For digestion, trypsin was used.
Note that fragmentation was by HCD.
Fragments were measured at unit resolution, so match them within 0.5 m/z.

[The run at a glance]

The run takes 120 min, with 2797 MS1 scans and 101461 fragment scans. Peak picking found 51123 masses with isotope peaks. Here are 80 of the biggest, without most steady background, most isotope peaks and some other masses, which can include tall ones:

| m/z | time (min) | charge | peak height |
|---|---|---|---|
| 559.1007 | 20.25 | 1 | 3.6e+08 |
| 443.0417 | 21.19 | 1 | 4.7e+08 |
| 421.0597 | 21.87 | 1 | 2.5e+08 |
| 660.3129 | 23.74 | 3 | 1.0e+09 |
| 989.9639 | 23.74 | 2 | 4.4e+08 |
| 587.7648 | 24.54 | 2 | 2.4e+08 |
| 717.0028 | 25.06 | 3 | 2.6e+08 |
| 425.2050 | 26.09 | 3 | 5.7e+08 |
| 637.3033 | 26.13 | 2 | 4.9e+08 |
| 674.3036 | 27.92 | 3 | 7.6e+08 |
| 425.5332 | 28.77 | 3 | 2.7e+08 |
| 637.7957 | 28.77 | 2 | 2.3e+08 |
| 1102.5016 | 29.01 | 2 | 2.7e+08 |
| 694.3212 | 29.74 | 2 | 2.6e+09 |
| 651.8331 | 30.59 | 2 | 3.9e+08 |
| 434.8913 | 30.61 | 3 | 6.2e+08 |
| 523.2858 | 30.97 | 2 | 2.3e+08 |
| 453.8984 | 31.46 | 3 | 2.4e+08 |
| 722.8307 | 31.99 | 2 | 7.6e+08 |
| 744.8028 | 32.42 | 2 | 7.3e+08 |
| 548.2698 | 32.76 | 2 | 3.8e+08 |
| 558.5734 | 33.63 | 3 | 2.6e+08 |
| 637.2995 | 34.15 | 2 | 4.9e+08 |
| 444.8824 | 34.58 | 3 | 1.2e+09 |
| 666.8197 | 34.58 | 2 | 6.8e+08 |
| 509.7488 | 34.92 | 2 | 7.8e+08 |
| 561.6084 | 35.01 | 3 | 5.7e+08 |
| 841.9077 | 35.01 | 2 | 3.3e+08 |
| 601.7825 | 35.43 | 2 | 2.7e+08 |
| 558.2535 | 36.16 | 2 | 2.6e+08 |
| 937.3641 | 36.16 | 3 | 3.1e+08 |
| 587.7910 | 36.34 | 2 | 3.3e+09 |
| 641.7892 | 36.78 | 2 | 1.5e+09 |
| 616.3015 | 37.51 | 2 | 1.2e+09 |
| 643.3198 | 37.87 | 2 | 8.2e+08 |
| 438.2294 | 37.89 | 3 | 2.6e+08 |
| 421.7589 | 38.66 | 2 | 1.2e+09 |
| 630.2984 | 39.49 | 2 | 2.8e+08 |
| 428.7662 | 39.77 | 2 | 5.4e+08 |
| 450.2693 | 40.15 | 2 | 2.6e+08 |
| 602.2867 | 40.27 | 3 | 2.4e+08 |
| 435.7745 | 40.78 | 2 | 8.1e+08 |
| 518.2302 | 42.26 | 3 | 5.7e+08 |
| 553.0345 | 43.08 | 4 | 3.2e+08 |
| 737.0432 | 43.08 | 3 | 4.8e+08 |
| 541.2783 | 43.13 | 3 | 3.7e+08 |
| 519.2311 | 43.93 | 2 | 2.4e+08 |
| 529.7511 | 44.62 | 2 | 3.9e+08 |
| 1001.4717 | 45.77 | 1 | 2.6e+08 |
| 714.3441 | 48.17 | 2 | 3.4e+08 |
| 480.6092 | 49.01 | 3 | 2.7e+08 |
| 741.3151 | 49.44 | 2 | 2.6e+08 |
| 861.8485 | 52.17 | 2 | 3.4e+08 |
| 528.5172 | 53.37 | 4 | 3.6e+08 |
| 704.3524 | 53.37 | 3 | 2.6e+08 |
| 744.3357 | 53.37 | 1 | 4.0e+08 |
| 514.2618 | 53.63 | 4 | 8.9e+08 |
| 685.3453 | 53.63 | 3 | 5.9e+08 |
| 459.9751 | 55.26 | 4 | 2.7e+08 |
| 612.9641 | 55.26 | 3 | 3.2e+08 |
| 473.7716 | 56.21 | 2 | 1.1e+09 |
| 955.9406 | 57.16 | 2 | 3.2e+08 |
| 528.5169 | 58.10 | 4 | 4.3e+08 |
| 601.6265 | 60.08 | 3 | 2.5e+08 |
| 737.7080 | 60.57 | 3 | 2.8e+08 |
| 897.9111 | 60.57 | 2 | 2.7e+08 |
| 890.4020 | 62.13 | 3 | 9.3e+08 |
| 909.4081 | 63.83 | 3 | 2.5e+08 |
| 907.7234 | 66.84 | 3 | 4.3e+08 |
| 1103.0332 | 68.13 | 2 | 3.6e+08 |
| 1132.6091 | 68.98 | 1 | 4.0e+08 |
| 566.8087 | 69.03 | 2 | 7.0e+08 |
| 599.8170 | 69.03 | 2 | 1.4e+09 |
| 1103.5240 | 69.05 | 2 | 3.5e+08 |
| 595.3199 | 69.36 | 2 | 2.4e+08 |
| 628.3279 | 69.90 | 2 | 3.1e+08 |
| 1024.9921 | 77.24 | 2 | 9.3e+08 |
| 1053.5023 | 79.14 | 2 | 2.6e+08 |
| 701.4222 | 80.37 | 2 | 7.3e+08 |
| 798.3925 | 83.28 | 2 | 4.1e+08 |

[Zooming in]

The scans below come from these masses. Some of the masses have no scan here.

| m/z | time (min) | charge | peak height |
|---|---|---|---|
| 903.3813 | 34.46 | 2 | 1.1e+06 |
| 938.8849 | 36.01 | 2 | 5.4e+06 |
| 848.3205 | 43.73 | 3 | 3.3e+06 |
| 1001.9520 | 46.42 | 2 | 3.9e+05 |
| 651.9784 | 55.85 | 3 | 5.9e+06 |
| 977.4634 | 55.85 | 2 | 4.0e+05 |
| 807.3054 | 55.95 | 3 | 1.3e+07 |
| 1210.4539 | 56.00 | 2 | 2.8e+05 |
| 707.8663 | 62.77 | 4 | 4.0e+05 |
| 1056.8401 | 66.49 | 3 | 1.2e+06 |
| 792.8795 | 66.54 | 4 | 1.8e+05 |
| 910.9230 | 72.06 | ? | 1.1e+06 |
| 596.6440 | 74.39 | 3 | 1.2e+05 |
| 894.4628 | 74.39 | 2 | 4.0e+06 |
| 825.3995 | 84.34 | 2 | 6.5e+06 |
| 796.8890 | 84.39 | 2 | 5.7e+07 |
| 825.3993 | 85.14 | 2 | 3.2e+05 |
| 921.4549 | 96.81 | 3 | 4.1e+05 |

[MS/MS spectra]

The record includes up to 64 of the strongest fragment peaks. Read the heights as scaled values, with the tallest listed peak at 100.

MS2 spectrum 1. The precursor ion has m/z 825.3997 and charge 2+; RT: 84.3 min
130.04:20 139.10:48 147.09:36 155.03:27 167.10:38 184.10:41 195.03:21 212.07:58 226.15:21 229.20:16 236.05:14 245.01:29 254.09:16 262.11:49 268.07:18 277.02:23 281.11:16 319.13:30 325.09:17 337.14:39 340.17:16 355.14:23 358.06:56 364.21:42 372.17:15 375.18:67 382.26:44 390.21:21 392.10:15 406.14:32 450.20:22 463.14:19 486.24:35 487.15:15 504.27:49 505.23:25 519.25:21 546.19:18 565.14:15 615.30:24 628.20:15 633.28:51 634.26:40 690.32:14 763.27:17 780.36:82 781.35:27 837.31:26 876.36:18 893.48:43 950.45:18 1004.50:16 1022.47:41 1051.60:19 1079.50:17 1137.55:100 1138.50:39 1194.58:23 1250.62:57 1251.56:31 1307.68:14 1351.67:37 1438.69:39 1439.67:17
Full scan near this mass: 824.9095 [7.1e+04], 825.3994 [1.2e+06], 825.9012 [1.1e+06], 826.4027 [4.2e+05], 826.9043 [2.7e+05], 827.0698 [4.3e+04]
Interpretation: unassigned

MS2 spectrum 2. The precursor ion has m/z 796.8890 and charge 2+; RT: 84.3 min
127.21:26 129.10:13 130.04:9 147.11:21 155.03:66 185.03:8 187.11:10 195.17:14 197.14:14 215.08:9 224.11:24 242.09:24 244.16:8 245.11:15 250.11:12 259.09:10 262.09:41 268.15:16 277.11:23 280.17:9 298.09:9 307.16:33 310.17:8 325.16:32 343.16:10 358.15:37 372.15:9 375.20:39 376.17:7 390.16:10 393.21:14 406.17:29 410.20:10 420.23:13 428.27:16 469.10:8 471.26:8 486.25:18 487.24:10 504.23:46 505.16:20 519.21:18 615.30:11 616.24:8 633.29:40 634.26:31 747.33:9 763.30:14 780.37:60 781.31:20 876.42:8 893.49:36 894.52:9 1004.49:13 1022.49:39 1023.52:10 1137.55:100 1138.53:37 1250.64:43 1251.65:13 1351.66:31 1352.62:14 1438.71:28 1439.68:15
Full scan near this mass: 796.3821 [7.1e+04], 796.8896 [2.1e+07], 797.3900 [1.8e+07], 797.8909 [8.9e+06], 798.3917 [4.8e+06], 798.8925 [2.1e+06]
Interpretation: GPSTLDELFEELDK
Chance of being right: 0.99
Matched peaks: a2 127.21 | y1-18 129.10 | y1 147.11 | b2 155.03 | b3-18 224.11 | b3 242.09 | y2-18 244.16 | y2-17 245.11 | y2 262.09 | b4-18 325.16 | b4 343.16 | y3-17 358.15 | y3 375.20 | y3 isotope 376.17 | a5 428.27 | y4-18 486.25 | y4 504.23 | y4 isotope 505.16 | y5-18 615.30 | y5 633.29 | y6-17 763.30 | y6 780.37 | y6 isotope 781.31 | y7-17 876.42 | y7 893.49 | y7 isotope 894.52 | y8-18 1004.49 | y8 1022.49 | y8 isotope 1023.52 | y9 1137.55 | y9 isotope 1138.53 | y10 1250.64 | y10 isotope 1251.65 | y11 1351.66 | y11 isotope 1352.62 | y12 1438.71 | y12 isotope 1439.68

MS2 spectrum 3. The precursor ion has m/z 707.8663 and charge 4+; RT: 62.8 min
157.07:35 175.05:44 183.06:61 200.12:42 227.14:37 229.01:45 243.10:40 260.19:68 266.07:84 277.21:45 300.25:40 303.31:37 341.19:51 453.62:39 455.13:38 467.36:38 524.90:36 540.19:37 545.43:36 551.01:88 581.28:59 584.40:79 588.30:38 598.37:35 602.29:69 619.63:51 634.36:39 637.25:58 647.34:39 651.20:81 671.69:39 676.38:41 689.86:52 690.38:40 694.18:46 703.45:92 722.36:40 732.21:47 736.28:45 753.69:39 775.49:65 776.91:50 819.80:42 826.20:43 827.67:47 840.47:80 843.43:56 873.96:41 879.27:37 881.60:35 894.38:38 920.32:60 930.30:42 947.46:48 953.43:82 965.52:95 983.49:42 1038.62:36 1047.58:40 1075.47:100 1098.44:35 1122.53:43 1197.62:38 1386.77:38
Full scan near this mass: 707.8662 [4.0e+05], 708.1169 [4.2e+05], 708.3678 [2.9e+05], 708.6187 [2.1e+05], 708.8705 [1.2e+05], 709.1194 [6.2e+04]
Interpretation: HQVEIELSEHALTTDTAIHTDNLLK
Chance of being right: 0.99
Matched peaks: b3^2 183.06 | y2 260.19 | b2 266.07 | y5 602.29 | b11^2 637.25 | y12^2 671.69 | y13^2 722.36 | b6 736.28 | y7 840.47 | y17^2 947.46 | y8 953.43 | b12 1386.77

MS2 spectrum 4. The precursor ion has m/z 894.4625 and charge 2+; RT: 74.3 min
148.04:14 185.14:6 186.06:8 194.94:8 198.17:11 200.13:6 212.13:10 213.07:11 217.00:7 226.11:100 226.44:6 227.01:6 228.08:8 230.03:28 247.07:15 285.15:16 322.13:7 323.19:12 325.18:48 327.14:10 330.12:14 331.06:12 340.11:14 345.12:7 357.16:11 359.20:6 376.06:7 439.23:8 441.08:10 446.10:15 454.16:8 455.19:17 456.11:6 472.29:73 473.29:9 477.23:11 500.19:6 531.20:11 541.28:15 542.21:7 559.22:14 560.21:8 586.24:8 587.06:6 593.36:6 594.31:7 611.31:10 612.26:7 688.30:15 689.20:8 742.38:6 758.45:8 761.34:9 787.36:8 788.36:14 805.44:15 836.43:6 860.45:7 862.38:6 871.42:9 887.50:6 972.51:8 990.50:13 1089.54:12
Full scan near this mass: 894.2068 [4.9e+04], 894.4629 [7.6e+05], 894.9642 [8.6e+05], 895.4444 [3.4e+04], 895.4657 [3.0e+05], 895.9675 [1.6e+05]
Interpretation: TQTDLFVGQVLNPQVE
Chance of being right: 0.99
Matched peaks: y1 148.04 | b2-18 212.13 | b2-17 213.07 | b2 230.03 | y2 247.07 | y3-18 357.16 | b4 446.10 | y4-18 454.16 | y4-17 455.19 | y4-17 isotope 456.11 | y4 472.29 | y4 isotope 473.29 | a5 531.20 | b5-18 541.28 | b5 559.22 | y5 586.24 | b6-18 688.30 | b7-18 787.36 | b7-17 788.36 | b7 805.44 | b8 862.38 | b9-18 972.51 | b9 990.50 | b10 1089.54

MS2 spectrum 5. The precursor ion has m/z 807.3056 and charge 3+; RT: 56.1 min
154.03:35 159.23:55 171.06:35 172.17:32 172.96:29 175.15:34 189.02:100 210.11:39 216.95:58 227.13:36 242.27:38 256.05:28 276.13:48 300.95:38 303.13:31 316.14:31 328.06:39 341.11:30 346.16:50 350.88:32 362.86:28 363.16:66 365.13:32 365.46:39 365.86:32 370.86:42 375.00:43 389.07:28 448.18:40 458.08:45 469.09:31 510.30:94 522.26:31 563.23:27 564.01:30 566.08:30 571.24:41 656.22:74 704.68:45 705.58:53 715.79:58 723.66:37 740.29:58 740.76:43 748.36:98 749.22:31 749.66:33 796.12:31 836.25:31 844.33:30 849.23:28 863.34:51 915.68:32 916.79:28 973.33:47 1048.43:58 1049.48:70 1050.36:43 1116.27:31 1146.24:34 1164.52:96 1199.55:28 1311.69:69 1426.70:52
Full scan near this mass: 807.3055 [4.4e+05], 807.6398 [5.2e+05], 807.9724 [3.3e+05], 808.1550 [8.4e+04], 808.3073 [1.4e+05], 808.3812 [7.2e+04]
Interpretation: SEDGSDC(+57.02)GDADFDWDHTFSTR
Chance of being right: 0.99
Matched peaks: imm. W 159.23 | y1 175.15 | a2 189.02 | y4^2 256.05 | y2 276.13 | y3 363.16 | b4 389.07 | y4 510.30 | a6 563.23 | y10^2 656.22 | y6 748.36 | y6 isotope 749.22 | y12^2 749.66 | y7 863.34 | y15^2 915.68 | y16^2 973.33 | y8 1049.48 | y8 isotope 1050.36 | y9 1164.52 | y10 1311.69 | y11 1426.70

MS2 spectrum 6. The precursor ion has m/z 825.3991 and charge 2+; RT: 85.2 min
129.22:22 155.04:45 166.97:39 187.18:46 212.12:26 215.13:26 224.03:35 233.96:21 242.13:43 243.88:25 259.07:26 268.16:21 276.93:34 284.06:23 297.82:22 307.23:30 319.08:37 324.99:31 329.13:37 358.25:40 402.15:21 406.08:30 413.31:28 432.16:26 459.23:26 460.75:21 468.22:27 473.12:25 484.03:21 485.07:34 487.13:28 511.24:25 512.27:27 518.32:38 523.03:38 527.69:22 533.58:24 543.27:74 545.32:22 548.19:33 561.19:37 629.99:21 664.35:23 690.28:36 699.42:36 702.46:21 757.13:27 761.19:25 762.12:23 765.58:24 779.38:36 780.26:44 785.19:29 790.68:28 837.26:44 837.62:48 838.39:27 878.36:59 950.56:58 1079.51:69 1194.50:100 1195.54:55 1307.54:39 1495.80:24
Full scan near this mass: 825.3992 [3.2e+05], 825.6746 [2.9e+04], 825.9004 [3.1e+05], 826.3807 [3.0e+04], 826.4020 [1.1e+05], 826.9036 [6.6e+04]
Relative to scan 2, this peptide measures about 57.02 Da heavier. The peaks in common include scan 2's b2 and b3. Shifted by that mass: that scan's y2 to 319.08, y3 to 432.16, y4 to 561.19, y5 to 690.28, y6 to 837.62.
Interpretation: GPSTLDELFEELD(+57.02)K
Chance of being right: 0.70
Also possible: something unlisted, probability 0.30
Matched peaks: b2 155.04 | b3-18 224.03 | b3 242.13 | y2 319.08 | b4-18 324.99 | y3 432.16 | a6 or y4-18 543.27 | y4 561.19 | y5 690.28 | y6 837.62 | y7 950.56 | y8 1079.51 | y9 1194.50 | y9 isotope 1195.54 | y10 1307.54 | y12 1495.80

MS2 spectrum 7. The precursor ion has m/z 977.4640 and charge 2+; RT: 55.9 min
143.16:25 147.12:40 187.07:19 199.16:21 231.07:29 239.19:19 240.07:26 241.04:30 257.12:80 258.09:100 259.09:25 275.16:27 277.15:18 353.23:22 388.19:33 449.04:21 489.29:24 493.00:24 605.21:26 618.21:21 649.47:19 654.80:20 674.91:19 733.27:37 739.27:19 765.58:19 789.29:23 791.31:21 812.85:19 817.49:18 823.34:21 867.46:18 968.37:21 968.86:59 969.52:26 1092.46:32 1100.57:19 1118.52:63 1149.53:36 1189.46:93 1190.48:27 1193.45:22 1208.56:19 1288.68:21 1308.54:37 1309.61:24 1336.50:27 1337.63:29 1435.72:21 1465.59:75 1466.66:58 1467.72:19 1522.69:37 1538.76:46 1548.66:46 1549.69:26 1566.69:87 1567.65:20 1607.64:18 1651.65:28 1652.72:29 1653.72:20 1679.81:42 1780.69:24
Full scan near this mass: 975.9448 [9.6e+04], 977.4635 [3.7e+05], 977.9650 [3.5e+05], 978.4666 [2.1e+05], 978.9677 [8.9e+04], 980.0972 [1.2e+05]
Interpretation: EEDGAFRPSEAFETLQK
Chance of being right: 0.99
Matched peaks: y1 147.12 | a2 231.07 | b2-18 241.04 | y2-18 257.12 | y2-17 258.09 | b2 259.09 | y2 275.16 | y3 388.19 | y4 489.29 | y5 618.21 | b13^2 733.27 | y6 765.58 | parent-18^2 968.86 | b10 1118.52 | y10 1149.53 | b11 1189.46 | b11 isotope 1190.48 | y11-17 1288.68 | b12 1336.50 | y12-17 1435.72 | b13 1465.59 | b13 isotope 1466.66 | b14-18 1548.66 | b14-18 isotope 1549.69 | b14 1566.69 | b14 isotope 1567.65 | b15 1679.81

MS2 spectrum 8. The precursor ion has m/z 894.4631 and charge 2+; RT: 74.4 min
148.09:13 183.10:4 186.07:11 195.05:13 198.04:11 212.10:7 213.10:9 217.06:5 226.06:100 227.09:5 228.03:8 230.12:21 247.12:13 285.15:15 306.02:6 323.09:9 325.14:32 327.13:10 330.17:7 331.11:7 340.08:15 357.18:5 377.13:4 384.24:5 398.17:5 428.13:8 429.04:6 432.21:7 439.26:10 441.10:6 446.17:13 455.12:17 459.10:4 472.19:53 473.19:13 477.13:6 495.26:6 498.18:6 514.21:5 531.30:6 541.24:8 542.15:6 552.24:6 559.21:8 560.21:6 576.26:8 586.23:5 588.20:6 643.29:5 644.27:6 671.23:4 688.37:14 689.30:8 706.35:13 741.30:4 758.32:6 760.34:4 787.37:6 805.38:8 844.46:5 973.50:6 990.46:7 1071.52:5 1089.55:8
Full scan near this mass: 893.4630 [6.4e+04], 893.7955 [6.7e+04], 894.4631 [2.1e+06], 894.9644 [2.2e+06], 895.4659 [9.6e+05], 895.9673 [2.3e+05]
Same precursor as scan 4 and at about the same time. Shared peaks include scan 4's b5, b7, b9, b10, y1, y2, y4 and y5.
Interpretation: TQTDLFVGQVLNPQVE
Chance of being right: 0.99
Matched peaks: y1 148.09 | b2-18 212.10 | b2-17 213.10 | b2 230.12 | y2 247.12 | b3 331.11 | y3-18 357.18 | b4-18 428.13 | b4 446.17 | y4-17 455.12 | y4 472.19 | y4 isotope 473.19 | a5 531.30 | b5-18 541.24 | b5 559.21 | y5 586.23 | b6-18 688.37 | b6 706.35 | b7-18 787.37 | b7 805.38 | b8-18 844.46 | b9-17 973.50 | b9 990.46 | b10-18 1071.52 | b10 1089.55

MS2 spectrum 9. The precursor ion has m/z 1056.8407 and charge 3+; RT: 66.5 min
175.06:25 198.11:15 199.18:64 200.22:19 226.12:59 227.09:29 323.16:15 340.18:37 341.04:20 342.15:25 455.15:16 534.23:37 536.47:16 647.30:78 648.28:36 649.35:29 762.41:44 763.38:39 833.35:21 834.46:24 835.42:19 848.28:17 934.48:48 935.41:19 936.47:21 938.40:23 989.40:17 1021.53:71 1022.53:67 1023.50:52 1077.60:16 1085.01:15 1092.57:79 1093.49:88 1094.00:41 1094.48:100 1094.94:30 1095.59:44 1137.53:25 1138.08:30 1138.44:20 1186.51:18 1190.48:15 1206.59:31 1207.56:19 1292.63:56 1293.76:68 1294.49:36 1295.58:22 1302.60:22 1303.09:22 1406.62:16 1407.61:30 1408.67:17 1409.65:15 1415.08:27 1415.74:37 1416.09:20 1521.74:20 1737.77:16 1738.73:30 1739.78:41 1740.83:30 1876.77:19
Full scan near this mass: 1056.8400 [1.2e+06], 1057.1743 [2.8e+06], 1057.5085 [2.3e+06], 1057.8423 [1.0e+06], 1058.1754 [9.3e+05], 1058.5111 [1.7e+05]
Interpretation: LLDPQNTNSPLTHGC(+57.02)LDSLASTADIC(+57.02)QAR
Chance of being right: 0.99
Matched peaks: y1 175.06 | a2 199.18 | b3 342.15 | y4 534.23 | y5 647.30 | y5 isotope 648.28 | y6 762.41 | y7 833.35 | y8 934.48 | y8 isotope 935.41 | y17^2 938.40 | y9 1021.53 | y20-17^2 or y20-18^2 1085.01 | y10 1092.57 | y20^2 1093.49 | y21^2 1137.53 | y12 1292.63 | y13 1407.61 | y13 isotope 1408.67 | y16 1737.77 | b17 1876.77

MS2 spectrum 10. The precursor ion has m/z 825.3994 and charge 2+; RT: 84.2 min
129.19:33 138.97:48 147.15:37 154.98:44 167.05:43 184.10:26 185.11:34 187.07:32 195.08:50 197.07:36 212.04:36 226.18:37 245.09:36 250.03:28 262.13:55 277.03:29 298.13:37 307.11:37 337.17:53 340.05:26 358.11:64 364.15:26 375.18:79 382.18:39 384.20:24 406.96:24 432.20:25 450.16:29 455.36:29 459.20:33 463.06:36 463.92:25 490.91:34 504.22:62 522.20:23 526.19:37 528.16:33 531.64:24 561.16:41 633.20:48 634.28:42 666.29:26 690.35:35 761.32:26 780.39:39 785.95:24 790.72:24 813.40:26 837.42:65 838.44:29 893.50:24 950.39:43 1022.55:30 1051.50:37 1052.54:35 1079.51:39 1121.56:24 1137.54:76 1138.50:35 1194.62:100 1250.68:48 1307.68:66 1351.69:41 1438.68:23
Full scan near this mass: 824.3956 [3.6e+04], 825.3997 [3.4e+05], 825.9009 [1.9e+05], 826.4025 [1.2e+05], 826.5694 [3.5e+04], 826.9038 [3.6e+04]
Relative to scan 2, this peptide measures about 57.02 Da heavier. Shared peaks include scan 2's y5, y6, y7, y8, y9, y10, y11 and y12. Shifted by that mass: that scan's b2 to 212.04.
Interpretation: (+57.02)-GPSTLDELFEELDK
Chance of being right: 0.60
Also possible: something unlisted, probability 0.40
Matched peaks: y1-18 129.19 | y1 147.15 | a2 184.10 | b2 212.04 | y2 262.13 | y3 375.18 | b4-18 382.18 | y4 504.22 | y5 633.20 | y6 780.39 | y7 893.50 | y8 1022.55 | y9 1137.54 | y9 isotope 1138.50 | y10 1250.68 | y11 1351.69 | y12 1438.68

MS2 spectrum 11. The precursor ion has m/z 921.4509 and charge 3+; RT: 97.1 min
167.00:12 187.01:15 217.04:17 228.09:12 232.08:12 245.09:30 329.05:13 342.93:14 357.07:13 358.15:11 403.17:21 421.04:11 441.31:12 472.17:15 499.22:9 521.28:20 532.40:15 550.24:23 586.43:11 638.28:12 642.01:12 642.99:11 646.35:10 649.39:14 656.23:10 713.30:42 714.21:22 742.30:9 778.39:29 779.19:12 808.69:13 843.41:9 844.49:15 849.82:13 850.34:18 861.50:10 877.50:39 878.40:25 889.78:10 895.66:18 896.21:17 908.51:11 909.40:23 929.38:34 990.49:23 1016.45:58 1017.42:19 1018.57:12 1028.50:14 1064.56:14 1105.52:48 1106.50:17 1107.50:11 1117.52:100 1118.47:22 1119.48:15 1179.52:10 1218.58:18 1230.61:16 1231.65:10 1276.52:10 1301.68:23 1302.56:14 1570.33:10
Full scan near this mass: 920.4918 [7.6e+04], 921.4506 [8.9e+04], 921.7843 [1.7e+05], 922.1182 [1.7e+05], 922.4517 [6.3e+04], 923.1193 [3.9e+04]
Interpretation: PFIYQEVIDLGGEAITSSEYFGNGR
Chance of being right: 0.99
Matched peaks: a2 217.04 | y2 232.08 | b2 245.09 | y4 403.17 | b4 521.28 | y5 550.24 | b5 649.39 | y6 713.30 | y6 isotope 714.21 | b6 778.39 | b7 877.50 | b7 isotope 878.40 | b17-18^2 908.51 | y8 929.38 | b8 990.49 | y9 1016.45 | y9 isotope 1017.42 | b9 1105.52 | b9 isotope 1106.50 | y10 1117.52 | y10 isotope 1118.47 | b10 1218.58 | y11 1230.61 | y11 isotope 1231.65 | y12 1301.68 | y12 isotope 1302.56

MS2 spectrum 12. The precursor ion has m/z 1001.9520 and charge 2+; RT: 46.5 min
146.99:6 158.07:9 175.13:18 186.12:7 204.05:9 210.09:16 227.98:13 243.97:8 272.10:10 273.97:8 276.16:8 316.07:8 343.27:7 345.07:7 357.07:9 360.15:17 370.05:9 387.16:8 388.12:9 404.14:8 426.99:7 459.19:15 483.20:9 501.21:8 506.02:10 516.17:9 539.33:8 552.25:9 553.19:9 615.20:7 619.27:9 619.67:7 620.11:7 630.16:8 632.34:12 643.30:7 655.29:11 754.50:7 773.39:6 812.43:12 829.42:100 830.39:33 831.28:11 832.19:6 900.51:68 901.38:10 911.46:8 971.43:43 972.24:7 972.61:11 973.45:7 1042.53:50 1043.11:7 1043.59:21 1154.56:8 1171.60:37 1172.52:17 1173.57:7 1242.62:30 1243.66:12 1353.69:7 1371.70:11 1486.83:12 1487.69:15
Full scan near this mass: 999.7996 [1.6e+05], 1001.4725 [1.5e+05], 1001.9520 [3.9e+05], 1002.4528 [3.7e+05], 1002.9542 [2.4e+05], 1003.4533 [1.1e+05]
Interpretation: INEC(+57.02)DEAEAAAPLC(+57.02)VNAR
Chance of being right: 0.99
Matched peaks: y1-17 158.07 | y1 175.13 | b2-18 210.09 | b2 227.98 | y3-17 343.27 | b3 357.07 | y3 360.15 | y4 459.19 | b5-17 615.20 | y5 619.27 | b5 632.34 | y7-17 812.43 | y7 829.42 | y7 isotope 830.39 | y8 900.51 | y8 isotope 901.38 | y9 971.43 | y9 isotope 972.24 | y10 1042.53 | y11-17 1154.56 | y11 1171.60 | y11 isotope 1172.52 | y12 1242.62 | y12 isotope 1243.66 | y13-18 1353.69 | y13 1371.70 | y14 1486.83

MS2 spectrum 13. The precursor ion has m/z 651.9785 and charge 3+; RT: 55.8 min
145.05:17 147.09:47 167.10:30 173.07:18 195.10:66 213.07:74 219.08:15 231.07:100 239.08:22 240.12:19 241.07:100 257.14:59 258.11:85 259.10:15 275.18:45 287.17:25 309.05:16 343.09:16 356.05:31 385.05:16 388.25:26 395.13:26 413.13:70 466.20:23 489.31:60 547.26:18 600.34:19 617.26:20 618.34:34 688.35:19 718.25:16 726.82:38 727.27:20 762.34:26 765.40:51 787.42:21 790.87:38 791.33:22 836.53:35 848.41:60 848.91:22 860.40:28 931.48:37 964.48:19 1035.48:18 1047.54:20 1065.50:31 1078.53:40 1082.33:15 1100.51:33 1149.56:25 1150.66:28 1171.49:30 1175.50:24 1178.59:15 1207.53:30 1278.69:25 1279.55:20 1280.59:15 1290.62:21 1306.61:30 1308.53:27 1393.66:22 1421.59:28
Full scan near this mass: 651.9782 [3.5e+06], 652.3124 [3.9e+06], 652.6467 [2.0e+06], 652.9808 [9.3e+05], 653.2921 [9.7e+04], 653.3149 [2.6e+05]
Same neutral mass as scan 7, at another charge and at about the same time. Shared peaks include scan 7's y1, y2, y3, y4, y5, y6 and y10.
Interpretation: EEDGAFRPSEAFETLQK
Chance of being right: 0.99
Matched peaks: y1 147.09 | a2 231.07 | b2-18 241.07 | y2-18 257.14 | y2-17 258.11 | y2 275.18 | y3 388.25 | b4-18 413.13 | y4 489.31 | y5-18 600.34 | y5 618.34 | y12^2 726.82 | y13^2 762.34 | y6 765.40 | b7-18 787.42 | y14^2 790.87 | y7 836.53 | y15^2 848.41 | y9-17 1035.48 | b10-18 1100.51 | y10 1149.56 | b11-18 1171.49

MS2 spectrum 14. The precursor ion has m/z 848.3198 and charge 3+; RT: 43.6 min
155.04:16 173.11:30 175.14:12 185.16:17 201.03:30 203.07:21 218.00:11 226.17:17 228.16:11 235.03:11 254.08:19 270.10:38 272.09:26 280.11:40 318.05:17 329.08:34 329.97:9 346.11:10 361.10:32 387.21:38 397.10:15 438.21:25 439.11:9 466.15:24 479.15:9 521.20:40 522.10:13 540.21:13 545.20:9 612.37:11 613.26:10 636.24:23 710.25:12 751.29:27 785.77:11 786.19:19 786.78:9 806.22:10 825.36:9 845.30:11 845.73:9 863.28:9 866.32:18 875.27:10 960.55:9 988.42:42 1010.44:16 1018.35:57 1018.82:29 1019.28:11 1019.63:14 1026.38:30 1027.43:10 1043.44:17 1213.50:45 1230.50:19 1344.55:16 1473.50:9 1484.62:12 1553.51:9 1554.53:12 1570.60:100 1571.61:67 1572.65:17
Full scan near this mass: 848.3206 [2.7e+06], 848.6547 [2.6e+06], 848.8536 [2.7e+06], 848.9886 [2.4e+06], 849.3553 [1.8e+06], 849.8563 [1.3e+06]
Interpretation: AEC(+57.02)FPAC(+57.02)HPENGFC(+57.02)DDDSVC(+57.02)R
Chance of being right: 0.99
Matched peaks: a2 173.11 | y1 175.14 | b2 201.03 | b3 361.10 | y4 521.20 | y4 isotope 522.10 | y5 636.24 | y6 751.29 | y13^2 786.19 | y14-18^2 845.30 | y7 866.32 | y17^2 1018.35 | y8 1026.38 | y8 isotope 1027.43 | y10 1230.50 | y11 1344.55 | y12 1473.50 | y13-17 1553.51 | y13 1570.60 | y13 isotope 1571.61

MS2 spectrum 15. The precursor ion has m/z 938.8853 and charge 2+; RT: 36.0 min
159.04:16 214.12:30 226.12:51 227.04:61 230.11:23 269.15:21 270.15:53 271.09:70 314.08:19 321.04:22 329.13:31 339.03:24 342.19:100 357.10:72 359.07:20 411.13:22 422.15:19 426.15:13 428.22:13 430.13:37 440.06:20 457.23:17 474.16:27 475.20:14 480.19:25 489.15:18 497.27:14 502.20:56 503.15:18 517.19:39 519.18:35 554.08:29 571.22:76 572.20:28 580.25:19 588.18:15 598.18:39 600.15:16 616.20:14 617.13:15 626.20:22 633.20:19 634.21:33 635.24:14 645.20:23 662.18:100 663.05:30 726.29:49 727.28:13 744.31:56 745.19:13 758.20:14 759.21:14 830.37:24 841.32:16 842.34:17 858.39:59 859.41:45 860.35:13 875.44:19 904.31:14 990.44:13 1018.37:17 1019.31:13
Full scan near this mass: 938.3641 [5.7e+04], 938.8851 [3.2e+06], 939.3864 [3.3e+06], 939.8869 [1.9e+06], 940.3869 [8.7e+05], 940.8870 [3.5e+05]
Interpretation: (+57.02)-VGGAC(+57.02)C(+57.02)PVC(+57.02)PGDSTGTQP
Chance of being right: 0.75
Also possible: something unlisted, probability 0.25
Matched peaks: b2 214.12 | y2-18 226.12 | b3 271.09 | b4 342.19 | a5 474.16 | b5 502.20 | a6 634.21 | b6 662.18 | b6 isotope 663.05 | a8 830.37 | y9-17 842.34 | b8 858.39 | y9 859.41 | y9 isotope 860.35 | a9 990.44 | b9 1018.37 | b9 isotope 1019.31

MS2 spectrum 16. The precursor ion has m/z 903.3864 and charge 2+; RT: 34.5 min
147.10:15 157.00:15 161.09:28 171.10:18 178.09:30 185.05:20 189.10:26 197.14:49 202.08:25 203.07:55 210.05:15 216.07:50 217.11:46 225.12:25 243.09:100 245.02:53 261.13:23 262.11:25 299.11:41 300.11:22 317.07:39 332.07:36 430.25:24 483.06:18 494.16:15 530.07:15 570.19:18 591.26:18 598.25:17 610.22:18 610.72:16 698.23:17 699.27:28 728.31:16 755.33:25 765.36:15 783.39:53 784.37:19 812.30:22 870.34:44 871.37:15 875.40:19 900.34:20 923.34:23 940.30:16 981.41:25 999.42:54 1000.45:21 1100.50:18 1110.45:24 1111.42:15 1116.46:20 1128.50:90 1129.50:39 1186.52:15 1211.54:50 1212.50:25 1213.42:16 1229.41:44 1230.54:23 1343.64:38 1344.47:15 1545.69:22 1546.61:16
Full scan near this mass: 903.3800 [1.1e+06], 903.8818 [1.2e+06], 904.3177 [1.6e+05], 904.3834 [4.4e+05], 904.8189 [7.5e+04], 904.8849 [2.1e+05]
Interpretation: TSQLTDHSEETNSDEL
Chance of being right: 0.99
Matched peaks: a2 161.09 | b2-18 171.10 | b2 189.10 | y2-18 243.09 | y2 261.13 | b3-18 299.11 | b3 317.07 | b4 430.25 | a7 755.33 | b7-18 765.36 | b7 783.39 | b7 isotope 784.37 | b8 870.34 | b8 isotope 871.37 | b9-18 981.41 | b9 999.42 | b9 isotope 1000.45 | a10 1100.50 | b10-18 1110.45 | b10 1128.50 | b10 isotope 1129.50 | b11-18 1211.54 | b11 1229.41 | b11 isotope 1230.54 | b12 1343.64 | b12 isotope 1344.47 | b14 1545.69 | b14 isotope 1546.61

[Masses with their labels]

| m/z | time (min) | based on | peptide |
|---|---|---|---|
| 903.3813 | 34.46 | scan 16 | TSQLTDHSEETNSDEL |
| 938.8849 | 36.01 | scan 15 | (+57.02)-VGGAC(+57.02)C(+57.02)PVC(+57.02)PGDSTGTQP (uncertain) |
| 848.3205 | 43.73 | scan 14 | AEC(+57.02)FPAC(+57.02)HPENGFC(+57.02)DDDSVC(+57.02)R |
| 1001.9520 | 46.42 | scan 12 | INEC(+57.02)DEAEAAAPLC(+57.02)VNAR |
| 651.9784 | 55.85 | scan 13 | EEDGAFRPSEAFETLQK |
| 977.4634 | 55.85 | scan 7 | EEDGAFRPSEAFETLQK |
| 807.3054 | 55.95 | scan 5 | SEDGSDC(+57.02)GDADFDWDHTFSTR |
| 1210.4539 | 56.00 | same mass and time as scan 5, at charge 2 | SEDGSDC(+57.02)GDADFDWDHTFSTR |
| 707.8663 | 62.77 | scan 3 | HQVEIELSEHALTTDTAIHTDNLLK |
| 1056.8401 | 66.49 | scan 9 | LLDPQNTNSPLTHGC(+57.02)LDSLASTADIC(+57.02)QAR |
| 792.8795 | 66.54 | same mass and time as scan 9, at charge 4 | LLDPQNTNSPLTHGC(+57.02)LDSLASTADIC(+57.02)QAR |
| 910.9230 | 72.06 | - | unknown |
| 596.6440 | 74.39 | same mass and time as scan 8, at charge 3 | TQTDLFVGQVLNPQVE |
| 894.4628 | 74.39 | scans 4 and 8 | TQTDLFVGQVLNPQVE |
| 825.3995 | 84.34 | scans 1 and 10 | (+57.02)-GPSTLDELFEELDK (uncertain) |
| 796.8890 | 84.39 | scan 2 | GPSTLDELFEELDK |
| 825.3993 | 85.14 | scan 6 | GPSTLDELFEELD(+57.02)K (uncertain) |
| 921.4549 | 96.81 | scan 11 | PFIYQEVIDLGGEAITSSEYFGNGR |